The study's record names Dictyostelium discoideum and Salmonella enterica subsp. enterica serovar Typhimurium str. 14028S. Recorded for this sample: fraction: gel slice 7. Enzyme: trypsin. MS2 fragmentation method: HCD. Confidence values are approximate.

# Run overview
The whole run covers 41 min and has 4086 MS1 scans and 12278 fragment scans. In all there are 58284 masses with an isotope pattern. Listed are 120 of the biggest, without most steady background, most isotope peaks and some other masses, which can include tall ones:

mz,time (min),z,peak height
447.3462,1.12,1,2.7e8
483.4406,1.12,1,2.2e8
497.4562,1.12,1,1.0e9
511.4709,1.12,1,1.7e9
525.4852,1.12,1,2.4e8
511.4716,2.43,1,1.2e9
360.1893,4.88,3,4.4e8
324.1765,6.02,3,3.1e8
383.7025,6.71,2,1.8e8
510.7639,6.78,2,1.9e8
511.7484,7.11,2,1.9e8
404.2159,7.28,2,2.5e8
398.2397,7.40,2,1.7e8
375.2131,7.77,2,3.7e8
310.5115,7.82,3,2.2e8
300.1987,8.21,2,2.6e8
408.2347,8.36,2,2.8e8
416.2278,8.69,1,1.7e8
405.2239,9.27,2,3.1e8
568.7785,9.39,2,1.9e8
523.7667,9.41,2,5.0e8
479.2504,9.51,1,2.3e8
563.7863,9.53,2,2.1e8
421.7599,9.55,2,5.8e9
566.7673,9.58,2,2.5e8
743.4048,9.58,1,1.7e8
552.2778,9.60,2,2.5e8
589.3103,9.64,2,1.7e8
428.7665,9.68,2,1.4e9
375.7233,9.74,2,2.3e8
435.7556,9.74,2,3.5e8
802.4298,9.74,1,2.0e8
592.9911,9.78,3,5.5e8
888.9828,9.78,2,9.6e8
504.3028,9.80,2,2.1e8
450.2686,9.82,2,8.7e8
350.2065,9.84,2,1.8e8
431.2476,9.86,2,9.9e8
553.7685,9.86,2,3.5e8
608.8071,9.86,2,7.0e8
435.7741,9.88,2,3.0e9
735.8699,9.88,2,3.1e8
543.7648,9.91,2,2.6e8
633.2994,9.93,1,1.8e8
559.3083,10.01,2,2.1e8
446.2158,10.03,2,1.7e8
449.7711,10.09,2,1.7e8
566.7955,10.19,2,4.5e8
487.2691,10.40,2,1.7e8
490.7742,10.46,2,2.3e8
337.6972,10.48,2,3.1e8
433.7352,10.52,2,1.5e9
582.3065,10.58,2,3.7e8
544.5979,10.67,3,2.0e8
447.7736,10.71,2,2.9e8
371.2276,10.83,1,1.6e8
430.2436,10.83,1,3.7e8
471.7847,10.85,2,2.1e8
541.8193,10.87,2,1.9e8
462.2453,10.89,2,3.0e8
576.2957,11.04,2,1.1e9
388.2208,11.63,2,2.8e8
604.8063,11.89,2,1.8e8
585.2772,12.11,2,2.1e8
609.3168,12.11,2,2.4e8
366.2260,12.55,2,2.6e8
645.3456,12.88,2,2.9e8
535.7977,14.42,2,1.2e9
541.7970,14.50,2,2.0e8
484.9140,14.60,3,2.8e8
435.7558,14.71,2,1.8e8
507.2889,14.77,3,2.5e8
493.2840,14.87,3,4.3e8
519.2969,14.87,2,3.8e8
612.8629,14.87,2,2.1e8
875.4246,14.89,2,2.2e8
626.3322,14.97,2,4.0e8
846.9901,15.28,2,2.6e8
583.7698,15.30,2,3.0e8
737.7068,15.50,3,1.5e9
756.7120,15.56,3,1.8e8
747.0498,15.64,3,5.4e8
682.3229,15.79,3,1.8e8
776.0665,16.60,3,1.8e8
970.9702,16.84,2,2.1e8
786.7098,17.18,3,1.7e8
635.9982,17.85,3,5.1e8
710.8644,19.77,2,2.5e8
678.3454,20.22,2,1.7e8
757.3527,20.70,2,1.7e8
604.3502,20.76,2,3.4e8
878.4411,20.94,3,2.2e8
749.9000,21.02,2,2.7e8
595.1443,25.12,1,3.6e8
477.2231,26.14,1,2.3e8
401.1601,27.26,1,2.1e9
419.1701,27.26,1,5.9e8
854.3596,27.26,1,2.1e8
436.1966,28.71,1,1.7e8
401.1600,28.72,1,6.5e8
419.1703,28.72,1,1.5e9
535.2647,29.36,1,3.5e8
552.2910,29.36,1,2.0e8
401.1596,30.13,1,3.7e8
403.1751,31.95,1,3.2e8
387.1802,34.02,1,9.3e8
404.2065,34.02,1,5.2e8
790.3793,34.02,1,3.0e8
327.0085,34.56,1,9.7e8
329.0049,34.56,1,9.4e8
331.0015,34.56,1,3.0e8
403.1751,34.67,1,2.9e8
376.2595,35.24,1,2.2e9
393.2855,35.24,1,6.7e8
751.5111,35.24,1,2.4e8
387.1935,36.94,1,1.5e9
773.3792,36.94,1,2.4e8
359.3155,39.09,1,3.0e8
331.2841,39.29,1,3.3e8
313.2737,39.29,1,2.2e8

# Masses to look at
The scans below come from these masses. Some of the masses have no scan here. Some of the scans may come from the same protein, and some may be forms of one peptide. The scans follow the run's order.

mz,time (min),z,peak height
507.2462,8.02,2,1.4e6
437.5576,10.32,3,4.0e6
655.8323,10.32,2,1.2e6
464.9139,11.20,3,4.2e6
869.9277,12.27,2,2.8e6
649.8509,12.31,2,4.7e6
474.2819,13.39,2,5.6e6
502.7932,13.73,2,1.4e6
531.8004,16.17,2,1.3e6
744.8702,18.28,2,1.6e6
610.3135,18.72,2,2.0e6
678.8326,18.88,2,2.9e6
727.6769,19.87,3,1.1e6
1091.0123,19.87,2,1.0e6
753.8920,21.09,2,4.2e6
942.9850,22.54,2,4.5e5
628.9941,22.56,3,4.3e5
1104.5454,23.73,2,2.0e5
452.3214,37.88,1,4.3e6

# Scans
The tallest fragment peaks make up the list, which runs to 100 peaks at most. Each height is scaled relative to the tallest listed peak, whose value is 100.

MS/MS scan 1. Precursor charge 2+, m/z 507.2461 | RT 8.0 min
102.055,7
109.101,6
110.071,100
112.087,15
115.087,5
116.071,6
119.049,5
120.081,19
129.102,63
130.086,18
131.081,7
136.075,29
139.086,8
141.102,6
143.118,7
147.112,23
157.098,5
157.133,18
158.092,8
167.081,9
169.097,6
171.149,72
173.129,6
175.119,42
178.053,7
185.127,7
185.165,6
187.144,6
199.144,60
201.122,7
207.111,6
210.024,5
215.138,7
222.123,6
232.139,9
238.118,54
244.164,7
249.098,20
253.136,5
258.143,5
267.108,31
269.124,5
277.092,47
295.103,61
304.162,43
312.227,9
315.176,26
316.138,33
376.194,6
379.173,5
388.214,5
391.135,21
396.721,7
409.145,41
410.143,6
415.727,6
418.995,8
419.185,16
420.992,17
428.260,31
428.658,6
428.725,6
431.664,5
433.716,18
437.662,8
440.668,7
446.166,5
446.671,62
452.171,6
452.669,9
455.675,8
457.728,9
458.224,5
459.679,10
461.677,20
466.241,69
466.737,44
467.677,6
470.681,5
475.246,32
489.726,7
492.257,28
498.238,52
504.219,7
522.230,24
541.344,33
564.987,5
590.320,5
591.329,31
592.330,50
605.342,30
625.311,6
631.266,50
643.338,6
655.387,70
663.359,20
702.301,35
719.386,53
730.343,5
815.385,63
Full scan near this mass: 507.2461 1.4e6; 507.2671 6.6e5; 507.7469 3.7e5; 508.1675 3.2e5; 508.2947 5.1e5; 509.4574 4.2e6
Peptide: (fo)-EHNLIM(ox)GR, 85%
Identified fragments:
ion	m/z
imm E	102.055
imm H	110.071
imm R-17	112.087
y1-17	158.092
y1	175.119
y2	232.139
y4-17(2+)	238.118
a2	267.108
b2-18	277.092
b2	295.103
y3-64	315.176
y3	379.173
b3-18	391.135
b3	409.145
y4-64	428.260
y7(2+)	428.725
p-64(2+)	475.246
y4	492.257
p-18(2+)	498.238
b4-18	504.219
b4	522.230
y5-64	541.344
y5	605.342
y6-64	655.387
y6	719.386

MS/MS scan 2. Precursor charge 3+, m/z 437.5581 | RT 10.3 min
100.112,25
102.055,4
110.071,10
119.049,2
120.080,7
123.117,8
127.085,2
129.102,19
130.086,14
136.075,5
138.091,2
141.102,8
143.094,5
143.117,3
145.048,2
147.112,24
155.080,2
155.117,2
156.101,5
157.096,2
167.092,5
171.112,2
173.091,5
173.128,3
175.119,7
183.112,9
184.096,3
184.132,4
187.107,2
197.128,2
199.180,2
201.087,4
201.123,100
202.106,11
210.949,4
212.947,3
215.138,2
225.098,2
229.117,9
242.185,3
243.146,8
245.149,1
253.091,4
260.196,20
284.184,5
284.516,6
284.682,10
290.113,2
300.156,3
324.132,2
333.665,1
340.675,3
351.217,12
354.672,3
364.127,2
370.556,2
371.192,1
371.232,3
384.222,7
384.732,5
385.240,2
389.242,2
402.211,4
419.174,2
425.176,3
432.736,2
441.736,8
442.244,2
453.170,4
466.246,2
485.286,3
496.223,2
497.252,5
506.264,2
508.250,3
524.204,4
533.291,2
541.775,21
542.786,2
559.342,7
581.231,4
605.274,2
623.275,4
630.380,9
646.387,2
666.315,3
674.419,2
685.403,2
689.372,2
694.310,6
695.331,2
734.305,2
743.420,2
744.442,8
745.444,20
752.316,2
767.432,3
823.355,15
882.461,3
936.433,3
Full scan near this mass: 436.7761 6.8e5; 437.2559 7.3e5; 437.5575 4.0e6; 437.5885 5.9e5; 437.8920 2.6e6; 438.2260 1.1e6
Peptide: DLAEDHAGIEIK, 99%
Identified fragments:
ion	m/z
imm E	102.055
imm H	110.071
y1-18	129.102
y1-17	130.086
internal GI-28	143.117
y1	147.112
internal GI	171.112
internal AE-28	173.091
internal AE	201.087
a2	201.123
internal DH-28	225.098
b2	229.117
y2-18	242.185
internal DH	253.091
y2	260.196
b3	300.156
internal AGIE	371.192
y7(2+)	384.222
y8(2+)	441.736
internal AEDH	453.170
y9-18(2+)	497.252
y10(2+)	541.775
y5	559.342
y6	630.380
b7-18	734.305
b7	752.316
y7	767.432
y8	882.461

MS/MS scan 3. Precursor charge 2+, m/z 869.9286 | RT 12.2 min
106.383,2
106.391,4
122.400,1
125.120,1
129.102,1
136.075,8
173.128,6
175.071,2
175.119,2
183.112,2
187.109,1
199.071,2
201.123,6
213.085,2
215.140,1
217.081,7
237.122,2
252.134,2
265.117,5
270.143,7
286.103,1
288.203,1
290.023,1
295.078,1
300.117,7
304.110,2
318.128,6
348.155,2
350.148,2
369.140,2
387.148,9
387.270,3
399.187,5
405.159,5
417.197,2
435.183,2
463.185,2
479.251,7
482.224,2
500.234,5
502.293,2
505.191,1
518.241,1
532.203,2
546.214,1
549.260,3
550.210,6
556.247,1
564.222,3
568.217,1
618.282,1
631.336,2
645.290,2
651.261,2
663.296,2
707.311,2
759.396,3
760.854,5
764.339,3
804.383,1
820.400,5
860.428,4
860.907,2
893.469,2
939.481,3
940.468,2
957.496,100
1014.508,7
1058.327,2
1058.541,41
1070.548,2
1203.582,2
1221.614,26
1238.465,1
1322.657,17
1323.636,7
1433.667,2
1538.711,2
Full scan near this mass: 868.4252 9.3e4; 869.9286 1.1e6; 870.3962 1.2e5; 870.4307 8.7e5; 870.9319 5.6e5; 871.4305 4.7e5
Peptide: ISSETYTPTQEDVLR, 99%
Identified fragments:
ion	m/z
imm Y	136.075
a2	173.128
internal SS	175.071
y1	175.119
b2-18	183.112
internal SE-18	199.071
b2	201.123
internal SE	217.081
internal TY-28	237.122
internal TY	265.117
b3-18	270.143
y2	288.203
internal SET-18	300.117
internal SET	318.128
y3	387.270
b4-18	399.187
internal SSET	405.159
b4	417.197
y8(2+)	479.251
b5-18	500.234
y4	502.293
b5	518.241
y5	631.336
b6-18	663.296
y6	759.396
y13-18(2+)	760.854
b7-18	764.339
y14-18(2+)	804.383
p-18(2+)	860.907
y8-18	939.481
y8-17	940.468
y8	957.496
y9	1058.541
y10-18	1203.582
y10	1221.614
y11	1322.657
b13-18	1433.667
y13	1538.711

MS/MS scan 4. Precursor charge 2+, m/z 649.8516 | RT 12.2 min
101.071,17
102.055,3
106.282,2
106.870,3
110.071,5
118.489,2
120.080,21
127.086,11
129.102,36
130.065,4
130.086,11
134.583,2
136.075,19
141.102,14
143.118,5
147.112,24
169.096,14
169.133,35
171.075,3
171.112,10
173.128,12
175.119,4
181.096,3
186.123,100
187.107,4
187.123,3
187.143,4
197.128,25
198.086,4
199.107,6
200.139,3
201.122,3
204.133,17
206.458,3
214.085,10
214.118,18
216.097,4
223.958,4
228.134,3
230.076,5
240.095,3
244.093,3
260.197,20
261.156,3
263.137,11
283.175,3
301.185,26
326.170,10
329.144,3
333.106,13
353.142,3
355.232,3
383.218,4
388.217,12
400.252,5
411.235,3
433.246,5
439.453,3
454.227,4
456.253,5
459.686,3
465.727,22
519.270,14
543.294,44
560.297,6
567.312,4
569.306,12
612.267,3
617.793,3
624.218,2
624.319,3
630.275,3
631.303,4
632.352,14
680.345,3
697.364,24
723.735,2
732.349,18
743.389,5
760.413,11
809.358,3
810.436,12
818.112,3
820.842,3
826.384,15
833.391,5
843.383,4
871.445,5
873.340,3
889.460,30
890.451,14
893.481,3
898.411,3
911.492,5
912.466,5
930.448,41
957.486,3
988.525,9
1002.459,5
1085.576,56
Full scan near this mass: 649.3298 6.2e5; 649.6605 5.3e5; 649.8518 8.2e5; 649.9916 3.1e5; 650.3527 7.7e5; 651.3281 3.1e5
Peptide: NVPVEQLGSDLK, 99%
Identified fragments:
ion	m/z
imm Q	101.071
imm E	102.055
y1-18	129.102
y1-17	130.086
y1	147.112
a2	186.123
b2	214.118
y2	260.197
a3	283.175
internal PVE	326.170
internal PVEQ	454.227
y5	519.270
y10(2+)	543.294
internal PVEQL	567.312
y6	632.352
y7-17	743.389
y7	760.413
y8-18	871.445
y8	889.460
y9	988.525
y10	1085.576

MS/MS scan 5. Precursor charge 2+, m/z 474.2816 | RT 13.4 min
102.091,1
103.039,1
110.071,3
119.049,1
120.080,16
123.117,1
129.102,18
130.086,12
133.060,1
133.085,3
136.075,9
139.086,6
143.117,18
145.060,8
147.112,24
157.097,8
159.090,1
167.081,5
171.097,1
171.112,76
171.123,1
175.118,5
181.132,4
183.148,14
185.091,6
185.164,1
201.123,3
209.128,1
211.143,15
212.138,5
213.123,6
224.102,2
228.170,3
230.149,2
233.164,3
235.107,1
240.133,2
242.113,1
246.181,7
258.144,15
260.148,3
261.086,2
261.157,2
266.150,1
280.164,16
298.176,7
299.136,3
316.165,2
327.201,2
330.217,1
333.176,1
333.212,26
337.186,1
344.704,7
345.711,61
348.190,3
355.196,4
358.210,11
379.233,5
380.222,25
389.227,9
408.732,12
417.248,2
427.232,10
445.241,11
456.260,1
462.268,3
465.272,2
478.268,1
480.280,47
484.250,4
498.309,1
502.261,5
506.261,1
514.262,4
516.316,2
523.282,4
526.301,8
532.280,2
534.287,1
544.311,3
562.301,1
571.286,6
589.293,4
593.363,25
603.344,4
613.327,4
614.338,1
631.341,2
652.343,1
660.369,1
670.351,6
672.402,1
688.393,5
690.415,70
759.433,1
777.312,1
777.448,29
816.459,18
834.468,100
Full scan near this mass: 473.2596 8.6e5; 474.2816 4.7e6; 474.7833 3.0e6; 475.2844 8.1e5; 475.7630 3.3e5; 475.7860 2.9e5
Peptide: IGSPLFSVK, 99%
Identified fragments:
ion	m/z
imm F	120.080
y1-18	129.102
y1-17	130.086
a2	143.117
internal GS	145.060
y1	147.112
internal SP-28	157.097
internal SP-18	167.081
b2	171.112
internal PL-28	183.148
internal SP	185.091
internal PL	211.143
internal GSP-18	224.102
y2-18	228.170
a3	230.149
internal LF-28	233.164
internal FS	235.107
b3-18	240.133
internal GSP	242.113
y2	246.181
b3	258.144
internal LF	261.157
internal SPL-18	280.164
internal SPL	298.176
a4	327.201
y3	333.212
b4-18	337.186
y6(2+)	345.711
internal LFS	348.190
b4	355.196
internal PLF	358.210
y7-18(2+)	380.222
y7(2+)	389.227
y8-18(2+)	408.732
internal SPLF	445.241
y4-18	462.268
p-18(2+)	465.272
y4	480.280
internal PLFSV	544.311
y5	593.363
y6-18	672.402
y6	690.415
y7-18	759.433
y7	777.448
y8-18	816.459
y8	834.468

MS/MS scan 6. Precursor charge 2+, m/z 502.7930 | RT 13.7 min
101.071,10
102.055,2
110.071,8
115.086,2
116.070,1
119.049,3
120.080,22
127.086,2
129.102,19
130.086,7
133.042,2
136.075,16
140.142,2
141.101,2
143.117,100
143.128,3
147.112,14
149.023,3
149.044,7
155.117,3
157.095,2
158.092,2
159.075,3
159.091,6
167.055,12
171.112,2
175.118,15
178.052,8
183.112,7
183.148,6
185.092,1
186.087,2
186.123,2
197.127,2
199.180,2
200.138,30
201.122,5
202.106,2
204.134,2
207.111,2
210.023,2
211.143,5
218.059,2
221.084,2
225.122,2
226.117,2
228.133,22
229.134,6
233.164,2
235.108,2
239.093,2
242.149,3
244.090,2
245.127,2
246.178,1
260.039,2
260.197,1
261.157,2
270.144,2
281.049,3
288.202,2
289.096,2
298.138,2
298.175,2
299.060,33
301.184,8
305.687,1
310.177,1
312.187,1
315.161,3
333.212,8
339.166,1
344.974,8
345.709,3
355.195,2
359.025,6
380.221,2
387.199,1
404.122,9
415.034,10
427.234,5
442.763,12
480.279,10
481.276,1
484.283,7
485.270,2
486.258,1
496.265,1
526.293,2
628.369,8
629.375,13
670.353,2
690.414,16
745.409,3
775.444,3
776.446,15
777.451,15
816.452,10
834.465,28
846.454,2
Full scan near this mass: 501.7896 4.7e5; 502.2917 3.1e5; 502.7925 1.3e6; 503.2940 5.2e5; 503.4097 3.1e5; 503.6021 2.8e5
Relative to scan 5, this peptide measures about 57.02 Da heavier. The peaks in common include scan 5's y1, y2, y3, y4, y6, y6(2+), y7 and y8. Shifted by that mass: scan 5's b2 to 228.133, b3 to 315.161.
Peptide: (cam)-IGSPLFSVK, 85%
Identified fragments:
ion	m/z
imm F	120.080
y1-18	129.102
y1-17	130.086
a1	143.117
y1	147.112
internal SP-28	157.095
b1	171.112
internal PL-28	183.148
internal SP	185.092
a2	200.138
internal FS-28	207.111
internal PL	211.143
b2	228.133
internal LF-28	233.164
internal FS	235.108
y2	246.178
internal LF	261.157
internal SPL	298.175
b3	315.161
y3	333.212
y6(2+)	345.709
internal GSPL	355.195
y7-18(2+)	380.221
y4	480.279
y6	690.414
y7	777.451
y8-18	816.452
y8	834.465

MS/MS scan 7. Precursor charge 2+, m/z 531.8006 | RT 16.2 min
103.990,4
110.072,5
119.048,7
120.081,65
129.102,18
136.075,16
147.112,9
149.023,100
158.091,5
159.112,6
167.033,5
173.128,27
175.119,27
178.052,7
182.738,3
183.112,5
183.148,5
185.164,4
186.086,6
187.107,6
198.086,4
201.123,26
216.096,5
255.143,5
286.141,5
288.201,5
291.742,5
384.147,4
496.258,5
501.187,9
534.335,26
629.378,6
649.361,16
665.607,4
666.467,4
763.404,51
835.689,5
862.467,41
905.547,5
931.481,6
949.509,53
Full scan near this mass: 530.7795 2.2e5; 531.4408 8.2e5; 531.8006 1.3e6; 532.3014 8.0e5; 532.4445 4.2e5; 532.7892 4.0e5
Peptide: ISVNDFVLR, 99%
Identified fragments:
ion	m/z
imm F	120.081
y1-17	158.091
internal SV-28	159.112
a2	173.128
y1	175.119
b2-18	183.112
internal SV	187.107
b2	201.123
y2	288.201
y4	534.335
y5	649.361
y6	763.404
y7	862.467
y8-18	931.481
y8	949.509

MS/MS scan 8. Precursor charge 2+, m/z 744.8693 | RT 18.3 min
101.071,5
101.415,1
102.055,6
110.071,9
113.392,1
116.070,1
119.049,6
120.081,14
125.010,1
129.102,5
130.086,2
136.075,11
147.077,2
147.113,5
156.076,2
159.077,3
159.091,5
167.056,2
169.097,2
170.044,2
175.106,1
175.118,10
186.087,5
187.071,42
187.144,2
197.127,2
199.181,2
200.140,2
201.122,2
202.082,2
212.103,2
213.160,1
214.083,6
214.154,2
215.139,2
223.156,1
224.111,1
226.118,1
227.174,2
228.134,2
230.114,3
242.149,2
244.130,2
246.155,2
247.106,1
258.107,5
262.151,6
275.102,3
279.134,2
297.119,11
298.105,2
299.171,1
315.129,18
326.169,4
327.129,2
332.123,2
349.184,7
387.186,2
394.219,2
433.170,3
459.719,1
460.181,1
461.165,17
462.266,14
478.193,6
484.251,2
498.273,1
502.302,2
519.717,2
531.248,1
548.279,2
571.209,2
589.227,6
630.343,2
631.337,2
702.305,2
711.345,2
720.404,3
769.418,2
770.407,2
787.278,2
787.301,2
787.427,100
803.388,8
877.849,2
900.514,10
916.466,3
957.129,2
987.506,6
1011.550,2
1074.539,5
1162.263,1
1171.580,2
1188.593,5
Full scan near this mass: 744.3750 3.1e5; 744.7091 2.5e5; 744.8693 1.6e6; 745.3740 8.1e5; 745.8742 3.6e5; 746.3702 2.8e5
Peptide: (pyro)-QYGEQIPLDISSR, 99%
Identified fragments:
ion	m/z
imm Q	101.071
imm E	102.055
imm Y	136.075
internal GE-28	159.077
y1	175.118
internal GE	187.071
internal IS	201.122
internal QI-28	214.154
internal EQ-28	230.114
internal QI	242.149
a2	247.106
internal EQ	258.107
y2	262.151
b2	275.102
internal GEQ-18	297.119
internal GEQ	315.129
internal PLD	326.169
b3	332.123
y3	349.184
y7(2+)	394.219
a4	433.170
b4	461.165
y4	462.266
internal YGEQ	478.193
b5-18	571.209
b5	589.227
b6	702.305
y7-18	769.418
y7-17	770.407
y7	787.427
y8	900.514
y9-17	1011.550

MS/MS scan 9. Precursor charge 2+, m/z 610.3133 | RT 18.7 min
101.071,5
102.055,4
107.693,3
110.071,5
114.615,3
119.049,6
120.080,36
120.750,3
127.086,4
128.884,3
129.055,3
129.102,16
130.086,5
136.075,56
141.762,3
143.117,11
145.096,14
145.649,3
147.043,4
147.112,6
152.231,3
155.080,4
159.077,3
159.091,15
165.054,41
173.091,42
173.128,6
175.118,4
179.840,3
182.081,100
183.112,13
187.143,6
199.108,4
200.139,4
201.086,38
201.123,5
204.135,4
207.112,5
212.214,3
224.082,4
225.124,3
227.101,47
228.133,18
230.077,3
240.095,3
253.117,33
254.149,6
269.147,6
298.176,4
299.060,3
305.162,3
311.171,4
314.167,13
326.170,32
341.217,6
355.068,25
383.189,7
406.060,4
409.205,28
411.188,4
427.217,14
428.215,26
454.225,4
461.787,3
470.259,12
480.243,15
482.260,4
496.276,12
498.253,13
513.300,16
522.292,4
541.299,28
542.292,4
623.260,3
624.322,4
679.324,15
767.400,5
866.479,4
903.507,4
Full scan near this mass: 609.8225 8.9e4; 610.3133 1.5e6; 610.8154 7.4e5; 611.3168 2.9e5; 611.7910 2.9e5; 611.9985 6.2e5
Peptide: AELNLPEVTAY, 99%
Identified fragments:
ion	m/z
imm E	102.055
imm Y	136.075
a2	173.091
y1	182.081
b2	201.086
y2	253.117
b3	314.167
internal PEV	326.170
internal LNL	341.217
b4-17	411.188
internal PEVT	427.217
b4	428.215
internal NLPE	454.225
internal ELNL	470.259
internal PEVTA	498.253
a5	513.300
b5	541.299
y6	679.324
b7	767.400
b8	866.479

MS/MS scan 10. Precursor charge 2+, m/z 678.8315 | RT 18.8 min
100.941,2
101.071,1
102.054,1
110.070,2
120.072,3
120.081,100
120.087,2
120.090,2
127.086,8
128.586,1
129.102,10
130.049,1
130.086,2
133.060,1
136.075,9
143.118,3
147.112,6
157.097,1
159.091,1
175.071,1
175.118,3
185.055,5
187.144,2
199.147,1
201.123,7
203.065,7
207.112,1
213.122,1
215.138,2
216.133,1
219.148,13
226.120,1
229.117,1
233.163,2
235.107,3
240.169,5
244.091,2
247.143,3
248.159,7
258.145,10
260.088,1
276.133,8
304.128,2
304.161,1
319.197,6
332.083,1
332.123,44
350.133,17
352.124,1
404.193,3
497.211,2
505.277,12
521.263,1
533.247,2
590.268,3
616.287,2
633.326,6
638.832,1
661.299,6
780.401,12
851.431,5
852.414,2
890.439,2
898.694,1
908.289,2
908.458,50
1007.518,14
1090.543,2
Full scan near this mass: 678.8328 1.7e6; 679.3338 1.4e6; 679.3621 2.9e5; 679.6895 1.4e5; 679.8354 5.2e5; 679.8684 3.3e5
Peptide: DSFVGAFQWATK, 99%
Identified fragments:
ion	m/z
imm Q	101.071
imm F	120.081
y1-18	129.102
y1-17	130.086
y1	147.112
internal VG	157.097
imm W	159.091
a2	175.071
b2-18	185.055
b2	203.065
internal SF-28	207.112
internal FV-28	219.148
internal SF	235.107
internal FV	247.143
y2	248.159
internal FQ	276.133
y3	319.197
b3-18	332.123
b3	350.133
internal GAFQ	404.193
y4	505.277
internal AFQW	533.247
y5	633.326
y6	780.401
y7	851.431
y8-18	890.439
y8	908.458
y9	1007.518

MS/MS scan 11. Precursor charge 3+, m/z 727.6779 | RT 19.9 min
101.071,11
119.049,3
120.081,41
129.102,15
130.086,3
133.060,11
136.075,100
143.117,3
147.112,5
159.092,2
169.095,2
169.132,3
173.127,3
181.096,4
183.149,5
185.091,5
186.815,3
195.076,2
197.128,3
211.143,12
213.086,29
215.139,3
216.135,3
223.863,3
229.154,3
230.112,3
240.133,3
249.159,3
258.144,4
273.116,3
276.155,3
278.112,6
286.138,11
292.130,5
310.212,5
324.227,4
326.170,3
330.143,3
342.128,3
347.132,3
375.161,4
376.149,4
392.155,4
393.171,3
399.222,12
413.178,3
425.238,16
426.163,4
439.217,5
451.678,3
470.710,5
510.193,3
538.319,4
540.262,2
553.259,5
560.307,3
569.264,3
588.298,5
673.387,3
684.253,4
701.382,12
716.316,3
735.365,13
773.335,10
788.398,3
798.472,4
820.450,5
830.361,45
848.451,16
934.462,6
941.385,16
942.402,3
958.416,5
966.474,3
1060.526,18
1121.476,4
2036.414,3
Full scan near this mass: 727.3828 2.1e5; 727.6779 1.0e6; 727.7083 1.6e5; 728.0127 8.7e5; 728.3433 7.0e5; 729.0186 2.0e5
Peptide: IPLVDYFPDYQGGYNYEK, 99%
Identified fragments:
ion	m/z
imm Q	101.071
imm F	120.081
y1-18	129.102
y1-17	130.086
imm Y	136.075
y1	147.112
a2	183.149
internal PD-28	185.091
b2	211.143
internal PD	213.086
y2-18	258.144
y2	276.155
internal YN	278.112
internal PLV	310.212
b3	324.227
internal PDY	376.149
internal GGYN	392.155
internal PLVD	425.238
internal DYF	426.163
y3	439.217
y8-18(2+)	470.710
b5	538.319
y4	553.259
internal PLVDY	588.298
a6	673.387
b6	701.382
y5	716.316
internal PLVDYF	735.365
y6	773.335
a7	820.450
y7	830.361
b7	848.451
y8-17	941.385
y8	958.416
b9	1060.526
y9	1121.476

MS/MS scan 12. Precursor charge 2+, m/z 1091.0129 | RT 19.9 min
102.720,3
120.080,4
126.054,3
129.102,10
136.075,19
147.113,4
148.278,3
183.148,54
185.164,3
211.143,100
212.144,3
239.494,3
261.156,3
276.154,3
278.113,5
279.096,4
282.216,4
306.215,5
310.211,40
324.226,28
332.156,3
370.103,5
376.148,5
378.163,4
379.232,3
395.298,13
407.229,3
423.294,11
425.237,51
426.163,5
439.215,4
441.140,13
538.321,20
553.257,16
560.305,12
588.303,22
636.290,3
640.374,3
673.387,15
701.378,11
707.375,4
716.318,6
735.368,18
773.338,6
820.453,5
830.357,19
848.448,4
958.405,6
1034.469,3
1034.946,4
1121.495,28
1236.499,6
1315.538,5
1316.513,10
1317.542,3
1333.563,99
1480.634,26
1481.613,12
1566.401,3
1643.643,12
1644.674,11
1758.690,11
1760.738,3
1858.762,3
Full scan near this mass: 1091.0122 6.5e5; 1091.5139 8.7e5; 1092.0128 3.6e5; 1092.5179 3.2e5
The same neutral mass as scan 11, at another charge and at about the same time. Shared peaks include scan 11's y2, y3, y4, y5, y6, y7, y8 and y9.
Peptide: IPLVDYFPDYQGGYNYEK, 99%
Identified fragments:
ion	m/z
imm F	120.080
y1-18	129.102
imm Y	136.075
y1	147.113
a2	183.148
b2	211.143
b2+i	212.144
y2	276.154
internal YN	278.113
internal DY	279.096
b3-18	306.215
internal PLV	310.211
b3	324.226
internal PDY	376.148
internal VDY	378.163
a4	395.298
b4	423.294
internal PLVD	425.237
internal DYF	426.163
y3	439.215
b5	538.321
y4	553.257
internal PLVDY	588.303
a6	673.387
b6	701.378
y5	716.318
internal PLVDYF	735.368
y6	773.338
a7	820.453
y7	830.357
b7	848.448
y8	958.405
y17(2+)	1034.469
y9	1121.495
y10	1236.499
y11-18	1315.538
y11-17	1316.513
y11	1333.563
y12	1480.634
y14	1758.690

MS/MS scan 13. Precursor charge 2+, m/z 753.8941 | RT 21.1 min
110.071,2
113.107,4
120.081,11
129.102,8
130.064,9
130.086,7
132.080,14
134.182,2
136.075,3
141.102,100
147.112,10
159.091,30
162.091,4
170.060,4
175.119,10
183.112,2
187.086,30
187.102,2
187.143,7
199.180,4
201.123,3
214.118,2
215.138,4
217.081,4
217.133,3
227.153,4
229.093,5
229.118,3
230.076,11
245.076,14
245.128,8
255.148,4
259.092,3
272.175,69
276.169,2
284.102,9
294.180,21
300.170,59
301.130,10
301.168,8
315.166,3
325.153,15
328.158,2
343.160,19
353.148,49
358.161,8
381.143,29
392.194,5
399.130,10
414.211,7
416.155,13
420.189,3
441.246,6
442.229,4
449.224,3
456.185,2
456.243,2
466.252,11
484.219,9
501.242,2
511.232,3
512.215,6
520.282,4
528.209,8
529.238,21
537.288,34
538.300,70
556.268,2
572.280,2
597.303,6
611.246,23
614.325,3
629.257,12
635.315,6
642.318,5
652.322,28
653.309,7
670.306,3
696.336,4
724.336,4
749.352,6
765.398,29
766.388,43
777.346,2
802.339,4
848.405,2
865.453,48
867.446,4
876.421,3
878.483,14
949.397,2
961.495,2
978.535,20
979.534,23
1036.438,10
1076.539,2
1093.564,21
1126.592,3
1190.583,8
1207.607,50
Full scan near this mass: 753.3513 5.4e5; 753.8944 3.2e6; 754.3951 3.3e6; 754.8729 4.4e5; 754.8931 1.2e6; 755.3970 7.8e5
Peptide: LWNDIVNNPFFK, 99%
Identified fragments:
ion	m/z
imm F	120.081
y1-18	129.102
y1-17	130.086
y1	147.112
imm W	159.091
internal DI-28	201.123
internal VN	214.118
internal PF-28	217.133
internal NN	229.093
internal DI	229.118
internal ND	230.076
internal PF	245.128
a2	272.175
y2-18	276.169
y2	294.180
b2	300.170
internal WN	301.130
internal VNN	328.158
internal NDI	343.160
internal PFF	392.194
b3	414.211
internal WND	416.155
y3	441.246
internal NDIV	442.229
a4	501.242
b4-18	511.232
b4-17	512.215
b4	529.238
y4	538.300
a5	614.325
y5-17	635.315
b5	642.318
y6-17	749.352
y6	766.388
y7	865.453
y8	978.535
y8+i	979.534
y9-17	1076.539
y9	1093.564
y10-17	1190.583
y10	1207.607

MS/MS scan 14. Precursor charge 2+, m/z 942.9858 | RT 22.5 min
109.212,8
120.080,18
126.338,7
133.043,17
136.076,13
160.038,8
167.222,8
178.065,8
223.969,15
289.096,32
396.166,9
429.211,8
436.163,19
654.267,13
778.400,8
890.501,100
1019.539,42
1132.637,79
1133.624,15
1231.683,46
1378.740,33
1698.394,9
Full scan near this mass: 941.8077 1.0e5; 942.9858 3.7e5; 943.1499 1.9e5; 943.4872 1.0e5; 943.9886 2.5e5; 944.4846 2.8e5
Peptide: AFC(cam)QFVLEPIYQLTR, 90%
Identified fragments:
ion	m/z
imm F	120.080
imm C(cam)	133.043
imm Y	136.076
internal C(cam)Q	289.096
internal FC(cam)Q	436.163
b5	654.267
y7	890.501
y8	1019.539
y9	1132.637
y10	1231.683
y11	1378.740

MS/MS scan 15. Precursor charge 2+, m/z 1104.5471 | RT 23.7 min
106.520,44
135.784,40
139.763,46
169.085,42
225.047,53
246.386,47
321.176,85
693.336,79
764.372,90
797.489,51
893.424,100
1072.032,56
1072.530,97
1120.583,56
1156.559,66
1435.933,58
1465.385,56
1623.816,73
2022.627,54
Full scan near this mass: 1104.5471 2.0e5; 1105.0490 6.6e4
Peptide: ASPISM(ox)ELQDLIEAGSDISSK with an M+1 precursor, 60%
Identified fragments:
ion	m/z
y3	321.176
y7	693.336
y8	764.372
y9	893.424

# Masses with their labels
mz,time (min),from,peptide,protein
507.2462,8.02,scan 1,(fo)-EHNLIM(ox)GR,bxdc1
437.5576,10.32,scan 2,DLAEDHAGIEIK,efbA
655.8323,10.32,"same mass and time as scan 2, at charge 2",DLAEDHAGIEIK,efbA
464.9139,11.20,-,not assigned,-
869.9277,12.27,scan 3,ISSETYTPTQEDVLR,gpaI
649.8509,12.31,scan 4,NVPVEQLGSDLK,gpaI
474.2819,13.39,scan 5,IGSPLFSVK,efbA
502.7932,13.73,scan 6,(cam)-IGSPLFSVK,efbA
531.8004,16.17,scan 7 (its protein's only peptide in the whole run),ISVNDFVLR,pdhX (rests on one peptide)
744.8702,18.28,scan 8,(pyro)-QYGEQIPLDISSR,NADP-dependent glyceraldehyde-3-phosphate dehydrogenase (Q55CJ9)
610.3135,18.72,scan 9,AELNLPEVTAY,gpaI
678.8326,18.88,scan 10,DSFVGAFQWATK,efbA
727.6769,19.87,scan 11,IPLVDYFPDYQGGYNYEK,gpaI
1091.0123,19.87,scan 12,IPLVDYFPDYQGGYNYEK,gpaI
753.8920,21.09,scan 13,LWNDIVNNPFFK,gpaI
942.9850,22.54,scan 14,AFC(cam)QFVLEPIYQLTR,efbA
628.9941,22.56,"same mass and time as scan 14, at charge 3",AFC(cam)QFVLEPIYQLTR,efbA
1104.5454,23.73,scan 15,ASPISM(ox)ELQDLIEAGSDISSK with an M+1 precursor (uncertain),"efbA, if the peptide is right"
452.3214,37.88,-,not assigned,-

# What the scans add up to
- Scans 2, 5, 6, 10 and 14: 4 peptides of Elongation factor 2 (efbA, P15112). These scans cover residues 270-284, 542-553, 660-671 and 760-768 of its 839 residues. Scan 15 may belong here too.
- Scans 3, 4, 9, 11, 12 and 13: 5 peptides of Guanine nucleotide-binding protein alpha-9 subunit (gpaI, Q54R41). These scans cover residues 83-94, 136-146, 154-168, 241-252 and 273-290 of its 342 residues.